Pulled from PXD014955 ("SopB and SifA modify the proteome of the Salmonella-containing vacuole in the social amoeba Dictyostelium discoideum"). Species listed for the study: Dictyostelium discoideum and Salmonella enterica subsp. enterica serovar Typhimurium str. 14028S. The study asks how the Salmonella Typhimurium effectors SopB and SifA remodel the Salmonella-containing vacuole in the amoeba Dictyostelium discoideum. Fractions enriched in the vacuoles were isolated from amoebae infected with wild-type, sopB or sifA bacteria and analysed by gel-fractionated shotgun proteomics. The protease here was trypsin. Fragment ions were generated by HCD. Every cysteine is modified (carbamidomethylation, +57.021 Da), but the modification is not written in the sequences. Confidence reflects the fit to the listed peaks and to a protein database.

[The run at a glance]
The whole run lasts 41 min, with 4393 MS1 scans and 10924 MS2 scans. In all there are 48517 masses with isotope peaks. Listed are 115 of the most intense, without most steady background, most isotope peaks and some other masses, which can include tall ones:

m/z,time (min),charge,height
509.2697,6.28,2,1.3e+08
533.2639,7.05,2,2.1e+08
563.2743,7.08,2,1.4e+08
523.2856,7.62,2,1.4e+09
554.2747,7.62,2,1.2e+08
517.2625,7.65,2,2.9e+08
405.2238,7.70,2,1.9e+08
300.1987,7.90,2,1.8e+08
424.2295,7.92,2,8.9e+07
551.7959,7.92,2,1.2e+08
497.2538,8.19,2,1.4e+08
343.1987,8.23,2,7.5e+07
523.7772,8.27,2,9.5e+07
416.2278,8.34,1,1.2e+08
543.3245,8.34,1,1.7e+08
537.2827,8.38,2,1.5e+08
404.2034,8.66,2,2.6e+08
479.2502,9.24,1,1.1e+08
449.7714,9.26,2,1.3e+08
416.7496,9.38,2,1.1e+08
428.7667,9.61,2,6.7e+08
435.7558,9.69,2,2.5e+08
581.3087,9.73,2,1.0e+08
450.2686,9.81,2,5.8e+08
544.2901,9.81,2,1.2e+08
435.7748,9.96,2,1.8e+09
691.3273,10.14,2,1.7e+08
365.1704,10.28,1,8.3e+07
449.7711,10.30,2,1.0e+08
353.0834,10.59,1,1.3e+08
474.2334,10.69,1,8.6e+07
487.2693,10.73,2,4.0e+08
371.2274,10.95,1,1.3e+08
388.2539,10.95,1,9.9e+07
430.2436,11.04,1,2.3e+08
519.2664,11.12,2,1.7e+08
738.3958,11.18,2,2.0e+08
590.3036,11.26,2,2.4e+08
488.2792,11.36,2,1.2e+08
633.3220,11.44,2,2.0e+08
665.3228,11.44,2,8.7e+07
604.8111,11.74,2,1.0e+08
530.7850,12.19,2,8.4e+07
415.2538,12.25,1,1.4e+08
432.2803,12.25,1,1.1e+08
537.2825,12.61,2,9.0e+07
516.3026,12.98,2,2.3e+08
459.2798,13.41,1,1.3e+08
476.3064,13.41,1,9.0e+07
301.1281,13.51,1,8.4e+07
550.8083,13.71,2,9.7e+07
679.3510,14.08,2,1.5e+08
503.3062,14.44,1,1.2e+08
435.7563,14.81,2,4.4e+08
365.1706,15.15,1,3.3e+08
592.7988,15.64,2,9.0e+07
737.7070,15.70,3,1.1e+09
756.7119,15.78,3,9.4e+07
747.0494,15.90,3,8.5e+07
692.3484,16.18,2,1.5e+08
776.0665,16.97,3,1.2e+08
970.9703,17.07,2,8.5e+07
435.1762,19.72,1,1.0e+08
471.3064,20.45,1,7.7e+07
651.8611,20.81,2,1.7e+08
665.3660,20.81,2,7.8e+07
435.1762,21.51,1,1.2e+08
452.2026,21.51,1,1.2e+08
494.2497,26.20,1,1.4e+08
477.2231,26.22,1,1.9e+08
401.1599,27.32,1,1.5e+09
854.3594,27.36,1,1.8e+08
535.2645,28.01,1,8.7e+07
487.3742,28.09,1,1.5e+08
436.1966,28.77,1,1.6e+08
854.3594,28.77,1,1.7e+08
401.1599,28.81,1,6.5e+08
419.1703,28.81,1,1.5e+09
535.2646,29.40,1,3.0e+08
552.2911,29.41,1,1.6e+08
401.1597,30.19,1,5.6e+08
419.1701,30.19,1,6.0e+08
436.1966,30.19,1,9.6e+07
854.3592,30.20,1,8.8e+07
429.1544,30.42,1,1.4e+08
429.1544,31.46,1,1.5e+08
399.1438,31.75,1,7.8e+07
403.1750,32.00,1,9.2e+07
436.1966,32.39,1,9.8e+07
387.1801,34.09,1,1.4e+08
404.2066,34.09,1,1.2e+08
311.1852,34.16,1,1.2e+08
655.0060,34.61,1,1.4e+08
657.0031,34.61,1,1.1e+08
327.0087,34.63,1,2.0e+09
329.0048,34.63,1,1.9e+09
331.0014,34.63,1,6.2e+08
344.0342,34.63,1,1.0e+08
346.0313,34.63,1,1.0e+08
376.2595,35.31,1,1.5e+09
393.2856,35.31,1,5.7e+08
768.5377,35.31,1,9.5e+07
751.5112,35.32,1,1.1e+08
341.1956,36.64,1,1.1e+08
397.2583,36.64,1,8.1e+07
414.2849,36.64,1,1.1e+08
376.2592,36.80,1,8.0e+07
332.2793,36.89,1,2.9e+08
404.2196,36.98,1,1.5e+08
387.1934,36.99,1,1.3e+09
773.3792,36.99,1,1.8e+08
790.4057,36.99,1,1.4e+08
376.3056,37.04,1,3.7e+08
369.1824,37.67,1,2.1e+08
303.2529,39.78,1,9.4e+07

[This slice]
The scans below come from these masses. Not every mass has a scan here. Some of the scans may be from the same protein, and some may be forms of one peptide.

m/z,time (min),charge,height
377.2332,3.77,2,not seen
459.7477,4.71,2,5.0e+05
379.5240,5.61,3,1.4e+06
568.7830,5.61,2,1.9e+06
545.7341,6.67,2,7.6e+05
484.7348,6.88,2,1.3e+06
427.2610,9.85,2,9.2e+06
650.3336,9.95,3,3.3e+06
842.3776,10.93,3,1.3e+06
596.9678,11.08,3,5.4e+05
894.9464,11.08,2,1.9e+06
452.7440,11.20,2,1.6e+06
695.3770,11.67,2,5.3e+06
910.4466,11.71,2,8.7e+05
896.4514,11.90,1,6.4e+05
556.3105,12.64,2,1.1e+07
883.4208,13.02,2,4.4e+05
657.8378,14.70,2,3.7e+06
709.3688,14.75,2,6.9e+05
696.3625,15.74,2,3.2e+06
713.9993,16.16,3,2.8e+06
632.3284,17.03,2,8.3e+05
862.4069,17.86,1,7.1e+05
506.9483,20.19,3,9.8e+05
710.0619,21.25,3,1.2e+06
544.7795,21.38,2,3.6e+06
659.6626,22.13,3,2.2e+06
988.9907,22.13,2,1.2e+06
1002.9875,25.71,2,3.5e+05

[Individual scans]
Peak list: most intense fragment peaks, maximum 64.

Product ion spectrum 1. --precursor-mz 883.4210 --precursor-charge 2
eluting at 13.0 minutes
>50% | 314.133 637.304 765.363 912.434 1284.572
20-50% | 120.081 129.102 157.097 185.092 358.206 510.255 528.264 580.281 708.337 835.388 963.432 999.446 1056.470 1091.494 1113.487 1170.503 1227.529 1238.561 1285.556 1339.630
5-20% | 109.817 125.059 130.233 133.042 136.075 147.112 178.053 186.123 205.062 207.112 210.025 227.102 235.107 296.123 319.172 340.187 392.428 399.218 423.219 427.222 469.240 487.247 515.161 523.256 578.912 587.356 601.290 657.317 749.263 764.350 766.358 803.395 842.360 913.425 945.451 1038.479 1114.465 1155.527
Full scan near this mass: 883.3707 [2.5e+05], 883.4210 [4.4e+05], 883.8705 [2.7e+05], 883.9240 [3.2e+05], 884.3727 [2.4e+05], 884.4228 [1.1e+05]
Peptide candidates:
1. SPELTFQQAYNQ[Deamidated]PNK 0.85
2. SPELTFQQAYN[Deamidated]QPNK 0.10
Peak assignments, taking the likeliest candidate:
120.081: immonium F
129.102: y1-H2O
136.075: immonium Y
147.112: y1
157.097: a2
185.092: b2
296.123: b3-H2O
314.133: b3
340.187: int(PEL)
358.206: y3
427.222: b4
469.240: y4-H2O
487.247: y4
510.255: b5-H2O
528.264: b5
601.290: y5
657.317: b6-H2O
764.350: y6
803.395: b7
835.388: y7
913.425: b8-H2O
1091.494: y9
1238.561: y10
1339.630: y11

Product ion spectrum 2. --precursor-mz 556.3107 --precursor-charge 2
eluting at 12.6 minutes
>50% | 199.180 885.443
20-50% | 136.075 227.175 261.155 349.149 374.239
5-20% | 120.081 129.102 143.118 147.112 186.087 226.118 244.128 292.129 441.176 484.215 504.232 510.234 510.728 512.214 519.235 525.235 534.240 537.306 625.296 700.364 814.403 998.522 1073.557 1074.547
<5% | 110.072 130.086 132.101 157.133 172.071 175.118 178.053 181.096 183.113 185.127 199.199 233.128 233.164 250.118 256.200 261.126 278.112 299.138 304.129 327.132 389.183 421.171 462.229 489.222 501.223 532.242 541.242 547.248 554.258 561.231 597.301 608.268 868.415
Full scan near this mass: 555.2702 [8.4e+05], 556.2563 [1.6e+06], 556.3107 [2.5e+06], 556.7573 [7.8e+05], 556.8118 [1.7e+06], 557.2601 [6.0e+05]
Peptide candidates:
1. LLANYYLNK 0.99
Peak assignments:
129.102: y1-H2O
130.086: y1-NH3
136.075: immonium Y
147.112: y1
157.133: int(LA-CO)
185.127: int(LA)
186.087: int(AN)
199.180: a2
227.175: b2
244.128: y2-NH3
250.118: int(NY-CO)
261.155: y2
278.112: int(NY)
299.138: int(YY-CO)
327.132: int(YY)
349.149: int(ANY)
374.239: y3
441.176: int(NYY)
512.214: int(ANYY)
537.306: y4
554.258: int(NYYL)
700.364: y5
814.403: y6
868.415: y7-NH3
885.443: y7
998.522: y8

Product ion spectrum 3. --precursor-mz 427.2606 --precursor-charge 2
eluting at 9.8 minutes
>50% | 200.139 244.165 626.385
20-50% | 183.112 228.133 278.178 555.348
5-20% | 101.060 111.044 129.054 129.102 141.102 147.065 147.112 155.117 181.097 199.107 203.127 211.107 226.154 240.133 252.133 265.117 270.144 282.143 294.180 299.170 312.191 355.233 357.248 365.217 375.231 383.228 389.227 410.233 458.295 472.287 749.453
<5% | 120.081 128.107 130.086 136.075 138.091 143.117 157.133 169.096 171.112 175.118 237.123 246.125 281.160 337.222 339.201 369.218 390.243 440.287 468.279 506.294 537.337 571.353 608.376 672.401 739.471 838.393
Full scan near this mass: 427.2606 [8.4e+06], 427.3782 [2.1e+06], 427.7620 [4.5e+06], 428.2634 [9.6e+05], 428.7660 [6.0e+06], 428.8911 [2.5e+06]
Peptide candidates:
1. NLAPTLPK 0.99
Peak assignments:
129.102: y1-H2O
130.086: y1-NH3
141.102: int(AP-CO)
147.112: y1
169.096: int(AP)
171.112: int(PT-CO)
181.097: int(PT-H2O)
199.107: int(PT)
200.139: a2
211.107: b2-NH3
226.154: y2-H2O
228.133: b2
244.165: y2
252.133: int(APT-H2O)
270.144: int(APT)
278.178: y5++
281.160: b3-H2O
282.143: b3-NH3
294.180: int(PTL-H2O)
299.170: b3
312.191: int(PTL)
357.248: y3
383.228: int(LAPT)
440.287: y4-H2O
458.295: y4
537.337: y5-H2O
555.348: y5
608.376: y6-H2O
626.385: y6
739.471: y7

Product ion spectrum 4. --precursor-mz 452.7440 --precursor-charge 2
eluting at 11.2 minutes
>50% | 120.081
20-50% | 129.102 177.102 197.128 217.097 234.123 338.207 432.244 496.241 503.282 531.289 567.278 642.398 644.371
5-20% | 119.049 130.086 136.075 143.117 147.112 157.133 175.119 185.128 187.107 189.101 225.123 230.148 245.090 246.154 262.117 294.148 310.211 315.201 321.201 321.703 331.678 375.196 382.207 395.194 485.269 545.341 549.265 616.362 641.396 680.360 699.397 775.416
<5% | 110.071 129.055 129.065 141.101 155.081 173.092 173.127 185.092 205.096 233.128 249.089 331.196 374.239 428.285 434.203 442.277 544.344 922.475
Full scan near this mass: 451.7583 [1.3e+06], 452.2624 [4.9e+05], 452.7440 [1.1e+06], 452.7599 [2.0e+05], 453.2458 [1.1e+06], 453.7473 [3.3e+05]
Peptide candidates:
1. [Gln->pyro-Glu]-QILATTM[Oxidation]K 0.99
Peak assignments:
129.102: y1-H2O
130.086: y1-NH3
147.112: y1
197.128: a2
225.123: b2
230.148: y2-CH4SO
294.148: y2
310.211: a3
331.196: y3-CH4SO
331.678: y6-H2O++
338.207: b3
395.194: y3
432.244: y4-CH4SO
496.241: y4
503.282: y5-CH4SO
549.265: y5-H2O
567.278: y5
616.362: y6-CH4SO
680.360: y6

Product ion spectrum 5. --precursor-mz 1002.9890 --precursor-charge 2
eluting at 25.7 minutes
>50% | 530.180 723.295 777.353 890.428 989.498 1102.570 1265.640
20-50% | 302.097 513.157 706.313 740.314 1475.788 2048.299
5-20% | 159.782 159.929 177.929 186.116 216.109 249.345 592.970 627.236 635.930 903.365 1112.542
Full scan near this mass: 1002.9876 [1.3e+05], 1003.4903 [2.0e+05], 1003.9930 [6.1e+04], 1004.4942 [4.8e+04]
Peptide candidates:
1. [Formyl]-SDANNPLYLVLACEELR 0.70
2. S[Formyl]DANNPLYLVLACEELR 0.15
Peak assignments, taking the likeliest candidate:
302.097: b3
513.157: b5-NH3
530.180: b5
627.236: b6
706.313: y5
723.295: b7-NH3
740.314: b7
777.353: y6
890.428: y7
903.365: b8
989.498: y8
1102.570: y9
1265.640: y10
1475.788: y12

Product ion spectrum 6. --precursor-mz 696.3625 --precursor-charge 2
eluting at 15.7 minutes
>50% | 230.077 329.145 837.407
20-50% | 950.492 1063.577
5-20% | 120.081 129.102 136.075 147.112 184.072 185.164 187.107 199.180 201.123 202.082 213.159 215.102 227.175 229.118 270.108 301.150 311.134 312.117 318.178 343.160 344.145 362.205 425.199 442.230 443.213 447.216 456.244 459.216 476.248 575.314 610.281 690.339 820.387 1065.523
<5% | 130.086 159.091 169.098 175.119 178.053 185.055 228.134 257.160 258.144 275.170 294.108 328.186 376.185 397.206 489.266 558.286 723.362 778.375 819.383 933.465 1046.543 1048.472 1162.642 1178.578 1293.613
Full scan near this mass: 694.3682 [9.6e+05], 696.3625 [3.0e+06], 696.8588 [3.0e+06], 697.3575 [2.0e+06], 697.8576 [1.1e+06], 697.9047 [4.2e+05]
Peptide candidates:
1. NDVLLFDVNSQK 0.99
Peak assignments:
120.081: immonium F
129.102: y1-H2O
130.086: y1-NH3
147.112: y1
185.164: int(VL-CO)
187.107: int(DV-CO)
199.180: int(LL-CO)
202.082: a2
213.159: int(VL)
215.102: int(DV)
227.175: int(LL)
230.077: b2
257.160: y2-H2O
258.144: y2-NH3
275.170: y2
301.150: a3
311.134: b3-H2O
312.117: b3-NH3
328.186: int(DVL)
329.145: b3
362.205: y3
376.185: int(LFD)
425.199: b4-NH3
442.230: b4
459.216: y4-NH3
476.248: y4
489.266: int(LLFD)
558.286: y5-NH3
575.314: y5
690.339: y6
820.387: y7-NH3
837.407: y7
933.465: y8-NH3
950.492: y8
1046.543: y9-NH3
1063.577: y9
1162.642: y10

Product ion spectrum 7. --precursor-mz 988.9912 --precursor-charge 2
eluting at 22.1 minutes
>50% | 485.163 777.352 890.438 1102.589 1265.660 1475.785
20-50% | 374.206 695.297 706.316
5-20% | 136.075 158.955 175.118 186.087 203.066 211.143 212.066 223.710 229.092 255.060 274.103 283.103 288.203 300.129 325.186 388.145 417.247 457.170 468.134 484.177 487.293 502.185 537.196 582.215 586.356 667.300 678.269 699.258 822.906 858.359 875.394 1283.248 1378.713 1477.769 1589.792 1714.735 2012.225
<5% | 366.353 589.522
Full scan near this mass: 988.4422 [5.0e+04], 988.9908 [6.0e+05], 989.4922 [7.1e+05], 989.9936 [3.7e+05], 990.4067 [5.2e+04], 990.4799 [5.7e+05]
Peptide candidates:
1. SDANNPLYLVLACEELR 0.99
Peak assignments:
136.075: immonium Y
175.118: y1
186.087: int(AN)
203.066: b2
211.143: int(PL)
229.092: int(NN)
274.103: b3
288.203: y2
300.129: int(ANN)
325.186: int(NPL)
374.206: int(PLY)
388.145: b4
417.247: y3
484.177: b5-H2O
485.163: b5-NH3
487.293: int(PLYL)
502.185: b5
582.215: b6-NH3
586.356: int(PLYLV)
695.297: b7-NH3
706.316: y5
777.352: y6
858.359: b8-NH3
875.394: b8
890.438: y7
1102.589: y9
1265.660: y10
1475.785: y12

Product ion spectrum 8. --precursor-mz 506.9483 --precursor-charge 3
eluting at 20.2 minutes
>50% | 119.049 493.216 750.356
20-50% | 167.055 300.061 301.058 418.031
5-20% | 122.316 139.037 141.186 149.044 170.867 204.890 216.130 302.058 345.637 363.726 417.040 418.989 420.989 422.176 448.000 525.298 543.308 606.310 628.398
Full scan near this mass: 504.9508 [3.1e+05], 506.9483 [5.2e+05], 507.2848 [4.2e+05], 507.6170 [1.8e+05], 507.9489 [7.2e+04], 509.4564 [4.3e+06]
Peptide candidates:
1. QLISTILGSIACSR 0.90
Peak assignments:
422.176: y3
493.216: y4
525.298: b5-H2O
543.308: b5
606.310: y5
750.356: y7

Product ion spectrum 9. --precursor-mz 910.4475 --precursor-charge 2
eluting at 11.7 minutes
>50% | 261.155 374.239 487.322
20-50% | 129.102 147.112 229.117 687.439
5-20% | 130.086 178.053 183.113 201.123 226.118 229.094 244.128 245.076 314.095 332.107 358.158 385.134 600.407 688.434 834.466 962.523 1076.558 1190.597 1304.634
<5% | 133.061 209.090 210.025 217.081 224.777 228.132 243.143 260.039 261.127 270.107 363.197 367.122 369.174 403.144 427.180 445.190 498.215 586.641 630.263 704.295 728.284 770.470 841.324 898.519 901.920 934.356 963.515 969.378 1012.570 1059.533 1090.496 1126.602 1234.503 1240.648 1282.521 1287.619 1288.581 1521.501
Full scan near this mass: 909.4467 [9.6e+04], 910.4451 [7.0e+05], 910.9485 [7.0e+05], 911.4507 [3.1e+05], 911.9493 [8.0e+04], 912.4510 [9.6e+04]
Peptide candidates:
1. LDESANNNQM[Oxidation]SLLLNK 0.99
Peak assignments:
129.102: y1-H2O
130.086: y1-NH3
147.112: y1
201.123: a2
217.081: int(ES)
228.132: int(LN)
229.117: b2
243.143: y2-H2O
244.128: y2-NH3
245.076: int(DE)
261.155: y2
314.095: int(DES-H2O)
332.107: int(DES)
358.158: b3
374.239: y3
403.144: int(DESA)
427.180: b4-H2O
445.190: b4
487.322: y4
498.215: b5-H2O
600.407: y5
630.263: b6
687.439: y6
770.470: y7-CH4SO
834.466: y7
841.324: b8-NH3
901.920: p-NH3++
962.523: y8
969.378: b9-NH3
1012.570: y9-CH4SO
1059.533: y9-NH3
1076.558: y9
1190.597: y10
1287.619: y11-NH3
1304.634: y11

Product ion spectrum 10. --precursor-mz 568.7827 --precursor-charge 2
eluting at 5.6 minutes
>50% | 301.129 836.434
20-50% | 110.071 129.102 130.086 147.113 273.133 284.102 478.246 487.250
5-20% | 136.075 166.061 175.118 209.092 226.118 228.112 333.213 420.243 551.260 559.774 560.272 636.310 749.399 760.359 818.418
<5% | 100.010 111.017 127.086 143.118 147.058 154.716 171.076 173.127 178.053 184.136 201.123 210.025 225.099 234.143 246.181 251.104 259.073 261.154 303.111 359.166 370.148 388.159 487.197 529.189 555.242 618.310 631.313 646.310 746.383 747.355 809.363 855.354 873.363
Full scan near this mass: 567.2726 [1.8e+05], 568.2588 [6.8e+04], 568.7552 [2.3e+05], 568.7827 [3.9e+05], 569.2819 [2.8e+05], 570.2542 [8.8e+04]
Peptide candidates:
1. YHSLTDSSVK 0.99
Peak assignments:
110.071: immonium H
129.102: y1-H2O
130.086: y1-NH3
136.075: immonium Y
147.113: y1
173.127: int(SL-CO)
201.123: int(SL)
225.099: int(HS)
246.181: y2
273.133: a2
301.129: b2
333.213: y3
359.166: b6++
370.148: b3-H2O
388.159: b3
420.243: y4
478.246: y9-H2O++
487.250: y9++
559.774: p-H2O++
560.272: p-NH3++
618.310: y6-H2O
636.310: y6
749.399: y7
818.418: y8-H2O
836.434: y8
873.363: b8-H2O

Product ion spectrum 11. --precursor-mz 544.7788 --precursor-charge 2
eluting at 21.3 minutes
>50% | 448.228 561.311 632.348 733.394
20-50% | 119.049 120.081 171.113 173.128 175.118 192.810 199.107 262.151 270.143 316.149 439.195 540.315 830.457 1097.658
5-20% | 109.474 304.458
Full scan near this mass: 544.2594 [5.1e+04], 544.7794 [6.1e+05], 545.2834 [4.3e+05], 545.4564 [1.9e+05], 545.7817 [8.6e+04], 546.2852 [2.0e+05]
Peptide candidates:
1. [Gln->pyro-Glu]-QFPTALWSR 0.99
Peak assignments:
120.081: immonium F
171.113: int(PT-CO)
175.118: y1
199.107: int(PT)
262.151: y2
270.143: int(PTA)
439.195: b4-H2O
448.228: y3
561.311: y4
632.348: y5
733.394: y6

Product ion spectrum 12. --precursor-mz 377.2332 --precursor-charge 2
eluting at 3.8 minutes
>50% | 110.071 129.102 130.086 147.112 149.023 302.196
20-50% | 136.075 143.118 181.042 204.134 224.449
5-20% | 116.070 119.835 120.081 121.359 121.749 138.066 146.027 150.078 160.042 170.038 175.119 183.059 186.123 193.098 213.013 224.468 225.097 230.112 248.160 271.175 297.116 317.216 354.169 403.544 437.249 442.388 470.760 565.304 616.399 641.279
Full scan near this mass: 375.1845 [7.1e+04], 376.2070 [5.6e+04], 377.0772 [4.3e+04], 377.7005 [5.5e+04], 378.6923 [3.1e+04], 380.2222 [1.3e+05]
Peptide candidates:
1. HSLVLGK 0.85
Peak assignments:
110.071: immonium H
129.102: y1-H2O
130.086: y1-NH3
147.112: y1
186.123: y2-H2O
204.134: y2
225.097: b2
317.216: y3
437.249: b4
616.399: y6

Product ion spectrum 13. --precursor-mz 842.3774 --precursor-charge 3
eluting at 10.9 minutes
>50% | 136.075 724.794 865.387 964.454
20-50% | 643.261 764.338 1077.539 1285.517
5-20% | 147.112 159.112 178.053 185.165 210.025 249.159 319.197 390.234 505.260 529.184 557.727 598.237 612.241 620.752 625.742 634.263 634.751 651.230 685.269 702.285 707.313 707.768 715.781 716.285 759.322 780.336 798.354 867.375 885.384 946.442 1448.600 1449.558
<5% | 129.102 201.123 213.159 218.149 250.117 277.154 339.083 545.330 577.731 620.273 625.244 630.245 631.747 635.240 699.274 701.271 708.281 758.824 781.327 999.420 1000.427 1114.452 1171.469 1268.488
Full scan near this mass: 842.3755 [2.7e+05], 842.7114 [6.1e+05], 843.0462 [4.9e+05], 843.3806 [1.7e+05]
Peptide candidates:
1. SVNHCSLSNDGNYIVTGSDDATAK 0.99
Peak assignments:
129.102: y1-H2O
136.075: immonium Y
147.112: y1
159.112: a2
185.165: int(IV-CO)
201.123: y2-NH3
213.159: int(IV)
218.149: y2
249.159: int(YI-CO)
277.154: int(YI)
319.197: y3
390.234: y4
505.260: y5
557.727: b10++
577.731: b11-NH3++
598.237: b5
634.263: b12-H2O++
634.751: b12-NH3++
643.261: b12++
685.269: b6
707.313: y7
715.781: b13-H2O++
716.285: b13-NH3++
724.794: b13++
764.338: y8
780.336: b7-H2O
798.354: b7
865.387: y9
867.375: b8-H2O
885.384: b8
946.442: y10-H2O
964.454: y10
999.420: b9
1000.427: b9 13C
1077.539: y11
1114.452: b10
1171.469: b11
1268.488: b12-NH3
1285.517: b12

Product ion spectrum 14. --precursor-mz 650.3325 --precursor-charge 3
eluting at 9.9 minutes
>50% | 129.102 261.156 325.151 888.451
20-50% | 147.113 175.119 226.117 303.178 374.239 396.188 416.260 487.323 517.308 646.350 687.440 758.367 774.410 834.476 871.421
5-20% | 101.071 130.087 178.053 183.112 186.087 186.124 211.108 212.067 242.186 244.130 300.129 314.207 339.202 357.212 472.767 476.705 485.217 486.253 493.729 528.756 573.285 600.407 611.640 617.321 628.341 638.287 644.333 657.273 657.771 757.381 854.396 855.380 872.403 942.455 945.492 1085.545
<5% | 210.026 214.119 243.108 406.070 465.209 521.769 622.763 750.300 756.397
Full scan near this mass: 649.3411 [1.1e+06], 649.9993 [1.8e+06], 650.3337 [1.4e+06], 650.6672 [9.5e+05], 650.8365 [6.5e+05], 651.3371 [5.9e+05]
Peptide candidates:
1. KLDESANNNQM[Oxidation]SLLLNK picked at isotope +1 0.99
Peak assignments:
101.071: immonium Q
129.102: y1-H2O
130.087: y1-NH3
147.113: y1
242.186: b2
244.130: y2-NH3
261.156: y2
300.129: int(ANN)
314.207: int(SLL)
339.202: b3-H2O
357.212: b3
374.239: y3
472.767: y8-H2O++
485.217: b9-NH3++
486.253: b4
487.323: y4
493.729: b9++
573.285: b5
600.407: y5
622.763: b11-NH3++
687.440: y6
758.367: b7
834.476: y7
854.396: b8-H2O
855.380: b8-NH3
872.403: b8

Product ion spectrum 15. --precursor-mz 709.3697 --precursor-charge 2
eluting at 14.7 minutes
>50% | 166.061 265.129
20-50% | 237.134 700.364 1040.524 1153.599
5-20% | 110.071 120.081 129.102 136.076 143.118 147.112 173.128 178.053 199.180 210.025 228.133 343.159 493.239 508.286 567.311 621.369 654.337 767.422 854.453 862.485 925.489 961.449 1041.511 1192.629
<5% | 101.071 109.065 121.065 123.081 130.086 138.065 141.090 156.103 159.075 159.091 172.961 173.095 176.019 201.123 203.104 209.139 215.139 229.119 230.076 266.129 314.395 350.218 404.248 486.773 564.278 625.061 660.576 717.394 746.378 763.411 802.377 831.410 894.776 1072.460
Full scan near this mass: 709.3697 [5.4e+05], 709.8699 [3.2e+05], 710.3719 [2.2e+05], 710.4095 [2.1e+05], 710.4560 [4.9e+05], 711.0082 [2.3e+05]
Peptide candidates:
1. [Formyl]-HVIDASLSYGSIK 0.85
Peak assignments:
110.071: immonium H
129.102: y1-H2O
130.086: y1-NH3
136.076: immonium Y
138.065: a1
147.112: y1
159.075: int(AS)
166.061: b1
173.128: int(SL-CO)
201.123: int(SL)
229.119: int(ID)
237.134: a2
265.129: b2
350.218: a3
404.248: y4
493.239: b4
564.278: b5
567.311: y5
654.337: y6
700.364: p-H2O++
746.378: b7-H2O
767.422: y7
854.453: y8
925.489: y9
1040.524: y10
1153.599: y11

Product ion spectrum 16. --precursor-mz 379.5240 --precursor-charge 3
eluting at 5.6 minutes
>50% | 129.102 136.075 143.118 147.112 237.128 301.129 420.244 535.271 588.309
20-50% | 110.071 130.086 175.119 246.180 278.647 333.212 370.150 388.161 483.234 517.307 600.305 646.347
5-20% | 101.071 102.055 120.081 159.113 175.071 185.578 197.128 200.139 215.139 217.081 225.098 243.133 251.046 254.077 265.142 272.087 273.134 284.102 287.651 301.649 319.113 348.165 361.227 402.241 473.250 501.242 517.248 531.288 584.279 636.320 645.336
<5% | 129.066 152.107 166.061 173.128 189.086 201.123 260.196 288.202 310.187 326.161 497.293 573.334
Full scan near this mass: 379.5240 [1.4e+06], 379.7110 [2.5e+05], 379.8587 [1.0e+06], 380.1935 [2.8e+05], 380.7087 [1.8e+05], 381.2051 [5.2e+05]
The same neutral mass as scan 10, at another charge and at about the same time. Recurring here: that scan's b2, b3, y1, y2, y3, y4 and y6.
Peptide candidates:
1. YHSLTDSSVK 0.99
Peak assignments:
110.071: immonium H
129.102: y1-H2O
130.086: y1-NH3
136.075: immonium Y
147.112: y1
173.128: int(SL-CO)
175.071: int(SS)
185.578: b3-H2O++
189.086: int(TD-CO)
197.128: int(LT-H2O)
201.123: int(SL)
215.139: int(LT)
217.081: int(TD)
225.098: int(HS)
246.180: y2
273.134: a2
301.129: b2
301.649: b5++
333.212: y3
370.150: b3-H2O
388.161: b3
420.244: y4
473.250: a4
483.234: b4-H2O
501.242: b4
535.271: y5
584.279: b5-H2O
636.320: y6

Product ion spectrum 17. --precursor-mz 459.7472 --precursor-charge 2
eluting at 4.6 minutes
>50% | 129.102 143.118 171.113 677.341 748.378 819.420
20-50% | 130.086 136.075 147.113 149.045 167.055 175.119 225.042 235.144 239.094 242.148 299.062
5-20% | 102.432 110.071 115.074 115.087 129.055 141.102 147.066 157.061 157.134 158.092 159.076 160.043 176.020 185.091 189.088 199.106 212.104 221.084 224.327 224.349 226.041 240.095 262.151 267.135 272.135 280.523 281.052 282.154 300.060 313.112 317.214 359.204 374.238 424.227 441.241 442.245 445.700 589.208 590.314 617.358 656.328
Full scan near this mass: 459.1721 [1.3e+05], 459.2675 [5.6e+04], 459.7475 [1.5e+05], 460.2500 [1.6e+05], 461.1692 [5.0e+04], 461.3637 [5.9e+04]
Peptide candidates:
1. VAASESGGLK 0.95
Peak assignments:
129.102: y1-H2O
130.086: y1-NH3
143.118: a2
147.113: y1
159.076: int(AS)
171.113: b2
242.148: b3
317.214: y3
374.238: y4
590.314: y6
677.341: y7
748.378: y8
819.420: y9

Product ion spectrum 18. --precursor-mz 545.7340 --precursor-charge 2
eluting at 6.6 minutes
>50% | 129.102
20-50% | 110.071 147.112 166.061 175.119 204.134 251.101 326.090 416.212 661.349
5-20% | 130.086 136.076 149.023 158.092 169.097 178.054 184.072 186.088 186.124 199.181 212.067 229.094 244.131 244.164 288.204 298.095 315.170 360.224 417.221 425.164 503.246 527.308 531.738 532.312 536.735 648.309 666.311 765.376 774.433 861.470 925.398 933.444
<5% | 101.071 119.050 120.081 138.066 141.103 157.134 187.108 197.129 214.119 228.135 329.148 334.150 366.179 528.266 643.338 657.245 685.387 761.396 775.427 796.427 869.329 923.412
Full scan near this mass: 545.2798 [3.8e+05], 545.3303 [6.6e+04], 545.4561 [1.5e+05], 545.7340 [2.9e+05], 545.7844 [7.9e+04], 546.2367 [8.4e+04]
Peptide candidates:
1. [Formyl]-HCVYSPDGK 0.90
Peak assignments:
110.071: immonium H
129.102: y1-H2O
130.086: y1-NH3
136.076: immonium Y
138.066: a1
147.112: y1
166.061: b1
186.124: y2-H2O
187.108: y2-NH3
204.134: y2
298.095: a2
326.090: b2
416.212: y4
425.164: b3
503.246: y5
536.735: p-H2O++
648.309: y6-H2O
657.245: b5-H2O
666.311: y6
765.376: y7
869.329: b7-H2O
925.398: y8

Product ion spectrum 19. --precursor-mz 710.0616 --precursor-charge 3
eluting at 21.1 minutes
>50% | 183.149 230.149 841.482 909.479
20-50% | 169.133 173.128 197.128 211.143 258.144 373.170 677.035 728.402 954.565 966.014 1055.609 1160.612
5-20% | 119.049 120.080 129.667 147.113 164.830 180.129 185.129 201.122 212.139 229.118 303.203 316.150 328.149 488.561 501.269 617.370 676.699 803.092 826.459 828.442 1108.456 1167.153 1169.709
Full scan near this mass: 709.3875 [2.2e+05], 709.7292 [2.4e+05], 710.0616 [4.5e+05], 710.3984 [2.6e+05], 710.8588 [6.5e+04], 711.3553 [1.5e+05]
Peptide candidates:
1. VPLYEEDLLTILARPEQK picked at isotope +1 0.90
Peak assignments:
147.113: y1
169.133: a2
183.149: int(PL-CO)
185.129: int(LA)
197.128: b2
201.122: int(DL-CO)
211.143: int(PL)
229.118: int(DL)
258.144: y2-NH3
501.269: y4
676.699: y17+++
677.035: y17+++ 13C
728.402: y6
841.482: y7
909.479: y15++
954.565: y8
966.014: y16++
1055.609: y9

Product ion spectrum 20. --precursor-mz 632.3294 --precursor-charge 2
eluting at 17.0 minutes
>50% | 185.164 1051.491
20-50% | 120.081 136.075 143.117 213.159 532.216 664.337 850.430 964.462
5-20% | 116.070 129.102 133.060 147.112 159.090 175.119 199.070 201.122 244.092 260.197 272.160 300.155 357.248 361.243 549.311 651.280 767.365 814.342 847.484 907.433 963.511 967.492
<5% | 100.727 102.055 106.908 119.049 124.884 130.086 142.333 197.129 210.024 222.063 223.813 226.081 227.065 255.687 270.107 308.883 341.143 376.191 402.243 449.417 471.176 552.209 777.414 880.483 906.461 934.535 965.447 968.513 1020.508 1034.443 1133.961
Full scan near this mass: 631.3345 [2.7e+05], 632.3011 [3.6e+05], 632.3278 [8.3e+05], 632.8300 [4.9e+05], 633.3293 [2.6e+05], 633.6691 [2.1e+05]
Peptide candidates:
1. LVSGGWDFNLR 0.99
Peak assignments:
120.081: immonium F
159.090: immonium W
175.119: y1
185.164: a2
213.159: b2
402.243: y3
549.311: y4
664.337: y5
850.430: y6
907.433: y7
964.462: y8
1051.491: y9

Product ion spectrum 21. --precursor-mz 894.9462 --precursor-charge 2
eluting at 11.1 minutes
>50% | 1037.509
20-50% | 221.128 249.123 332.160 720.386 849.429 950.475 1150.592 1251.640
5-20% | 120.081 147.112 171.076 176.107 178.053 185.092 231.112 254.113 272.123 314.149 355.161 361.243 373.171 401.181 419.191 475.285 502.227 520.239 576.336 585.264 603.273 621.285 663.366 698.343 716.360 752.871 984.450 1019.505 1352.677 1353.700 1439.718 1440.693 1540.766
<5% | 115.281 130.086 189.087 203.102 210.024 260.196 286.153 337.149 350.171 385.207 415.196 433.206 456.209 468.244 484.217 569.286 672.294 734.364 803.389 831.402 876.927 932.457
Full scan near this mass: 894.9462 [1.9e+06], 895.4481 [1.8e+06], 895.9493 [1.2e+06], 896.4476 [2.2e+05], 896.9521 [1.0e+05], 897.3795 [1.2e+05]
Peptide candidates:
1. FTTSTTLSTEGSTNTIK 0.99
Peak assignments:
120.081: immonium F
130.086: y1-NH3
147.112: y1
171.076: int(TS-H2O)
185.092: int(TT-H2O)
189.087: int(TS)
203.102: int(TT)
221.128: a2
231.112: b2-H2O
249.123: b2
260.196: y2
332.160: b3-H2O
350.171: b3
361.243: y3
419.191: b4-H2O
475.285: y4
520.239: b5-H2O
576.336: y5
621.285: b6-H2O
663.366: y6
720.386: y7
734.364: b7-H2O
849.429: y8
932.457: y9-H2O
950.475: y9
1019.505: y10-H2O
1037.509: y10
1150.592: y11
1251.640: y12
1352.677: y13
1439.718: y14
1540.766: y15

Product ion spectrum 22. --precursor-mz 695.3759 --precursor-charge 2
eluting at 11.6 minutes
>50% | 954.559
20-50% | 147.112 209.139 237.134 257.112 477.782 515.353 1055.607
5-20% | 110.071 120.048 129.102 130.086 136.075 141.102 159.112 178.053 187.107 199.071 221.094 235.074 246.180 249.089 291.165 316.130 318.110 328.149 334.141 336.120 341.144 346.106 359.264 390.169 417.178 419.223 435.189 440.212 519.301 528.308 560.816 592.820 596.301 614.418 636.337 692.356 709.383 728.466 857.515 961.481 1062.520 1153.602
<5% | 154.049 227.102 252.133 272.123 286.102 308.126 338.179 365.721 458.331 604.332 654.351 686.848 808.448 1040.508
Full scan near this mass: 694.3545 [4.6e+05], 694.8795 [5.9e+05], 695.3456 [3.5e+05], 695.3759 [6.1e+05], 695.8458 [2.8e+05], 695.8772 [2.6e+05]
Peptide candidates:
1. VSM[Oxidation]TPENVGVLVK picked at isotope +1 0.90
Peak assignments:
129.102: y1-H2O
130.086: y1-NH3
147.112: y1
159.112: a2
187.107: b2
221.094: int(M[Oxidation]T-CO)
227.102: int(PE)
235.074: int(SM[Oxidation])
246.180: y2
249.089: int(M[Oxidation]T)
316.130: b3-H2O
318.110: int(SM[Oxidation]T-H2O)
328.149: int(TPE)
334.141: b3
336.120: int(SM[Oxidation]T)
341.144: int(PEN)
359.264: y3
417.178: b4-H2O
435.189: b4
440.212: int(PENV)
458.331: y4
477.782: y9++
515.353: y5
519.301: y10-H2O++
528.308: y10++
592.820: y11-H2O++
596.301: int(PENVGV)
614.418: y6
636.337: y12-H2O++
728.466: y7
954.559: y9
1055.607: y10

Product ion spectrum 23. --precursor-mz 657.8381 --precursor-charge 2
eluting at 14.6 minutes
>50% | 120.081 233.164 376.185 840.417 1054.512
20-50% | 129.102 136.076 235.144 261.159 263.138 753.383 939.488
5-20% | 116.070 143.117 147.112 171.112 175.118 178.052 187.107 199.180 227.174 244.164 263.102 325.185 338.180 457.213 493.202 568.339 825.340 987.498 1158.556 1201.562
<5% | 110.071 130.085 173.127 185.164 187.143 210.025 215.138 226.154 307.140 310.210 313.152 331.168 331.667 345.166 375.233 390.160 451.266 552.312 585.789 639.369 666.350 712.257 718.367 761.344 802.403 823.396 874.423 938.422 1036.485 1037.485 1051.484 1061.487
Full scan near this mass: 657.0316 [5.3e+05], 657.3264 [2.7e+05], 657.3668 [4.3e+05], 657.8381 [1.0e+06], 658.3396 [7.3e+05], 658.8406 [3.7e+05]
Peptide candidates:
1. LFDVSSNTIYR 0.99
Peak assignments:
120.081: immonium F
136.076: immonium Y
175.118: y1
187.107: int(VS)
187.143: int(TI-CO)
215.138: int(TI)
233.164: a2
261.159: b2
263.102: int(FD)
338.180: y2
376.185: b3
390.160: int(SSNT)
451.266: y3
552.312: y4
666.350: y5
753.383: y6
823.396: y7-NH3
840.417: y7
939.488: y8
1036.485: y9-H2O
1037.485: y9-NH3
1054.512: y9
1201.562: y10

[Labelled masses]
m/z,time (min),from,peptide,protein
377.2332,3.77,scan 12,HSLVLGK,WD40 repeat-containing protein (Q54CB5)
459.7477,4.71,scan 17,VAASESGGLK,WD40 repeat-containing protein (Q54CB5)
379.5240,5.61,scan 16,YHSLTDSSVK,WD40 repeat-containing protein (Q54CB5)
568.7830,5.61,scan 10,YHSLTDSSVK,WD40 repeat-containing protein (Q54CB5)
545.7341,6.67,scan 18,[Formyl]-HCVYSPDGK,WD40 repeat-containing protein (Q54CB5)
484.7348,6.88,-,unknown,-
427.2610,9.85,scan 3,NLAPTLPK,WD40 repeat-containing protein (Q54CB5)
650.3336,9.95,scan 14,KLDESANNNQM[Oxidation]SLLLNK picked at isotope +1,WD40 repeat-containing protein (Q54CB5)
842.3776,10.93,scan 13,SVNHCSLSNDGNYIVTGSDDATAK,WD40 repeat-containing protein (Q54CB5)
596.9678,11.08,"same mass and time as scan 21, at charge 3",FTTSTTLSTEGSTNTIK,WD40 repeat-containing protein (Q54CB5)
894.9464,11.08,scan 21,FTTSTTLSTEGSTNTIK,WD40 repeat-containing protein (Q54CB5)
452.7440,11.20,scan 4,[Gln->pyro-Glu]-QILATTM[Oxidation]K,WD40 repeat-containing protein (Q54CB5)
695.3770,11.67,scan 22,VSM[Oxidation]TPENVGVLVK picked at isotope +1,"NAD(P) transhydrogenase, mitochondrial (Q55F30)"
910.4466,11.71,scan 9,LDESANNNQM[Oxidation]SLLLNK,WD40 repeat-containing protein (Q54CB5)
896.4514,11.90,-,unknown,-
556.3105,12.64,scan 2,LLANYYLNK,WD40 repeat-containing protein (Q54CB5)
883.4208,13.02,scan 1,SPELTFQQAYNQ[Deamidated]PNK (site uncertain),WD40 repeat-containing protein (Q54CB5)
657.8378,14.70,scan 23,LFDVSSNTIYR,WD40 repeat-containing protein (Q54CB5)
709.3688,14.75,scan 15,[Formyl]-HVIDASLSYGSIK,WD40 repeat-containing protein (Q54CB5)
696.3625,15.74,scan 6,NDVLLFDVNSQK,WD40 repeat-containing protein (Q54CB5)
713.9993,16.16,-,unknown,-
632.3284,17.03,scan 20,LVSGGWDFNLR,WD40 repeat-containing protein (Q54CB5)
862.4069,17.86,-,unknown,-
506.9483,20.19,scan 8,QLISTILGSIACSR,WD40 repeat-containing protein (Q54CB5)
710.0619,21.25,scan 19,VPLYEEDLLTILARPEQK picked at isotope +1,WD40 repeat-containing protein (Q54CB5)
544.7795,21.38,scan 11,[Gln->pyro-Glu]-QFPTALWSR,WD40 repeat-containing protein (Q54CB5)
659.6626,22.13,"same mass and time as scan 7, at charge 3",SDANNPLYLVLACEELR,WD40 repeat-containing protein (Q54CB5)
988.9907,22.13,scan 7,SDANNPLYLVLACEELR,WD40 repeat-containing protein (Q54CB5)
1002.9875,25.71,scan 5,[Formyl]-SDANNPLYLVLACEELR (site uncertain),WD40 repeat-containing protein (Q54CB5)

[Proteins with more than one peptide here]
- Scans 1, 2, 3, 4, 5, 6, 7, 8, 9, 10, 11, 12, 13, 14, 15, 16, 17, 18, 19, 20, 21 and 23: 20 peptides of WD40 repeat-containing protein (DDB_G0293070, Q54CB5). These scans cover residues 1167-1173, 1180-1213, 1227-1234, 1250-1281, 1284-1292, 1338-1347, 1351-1359, 1468-1482, 1488-1497, 1690-1702, 1712-1731, 1742-1765, 1809-1819, 1902-1927 and 1971-1981 of its 2430 residues.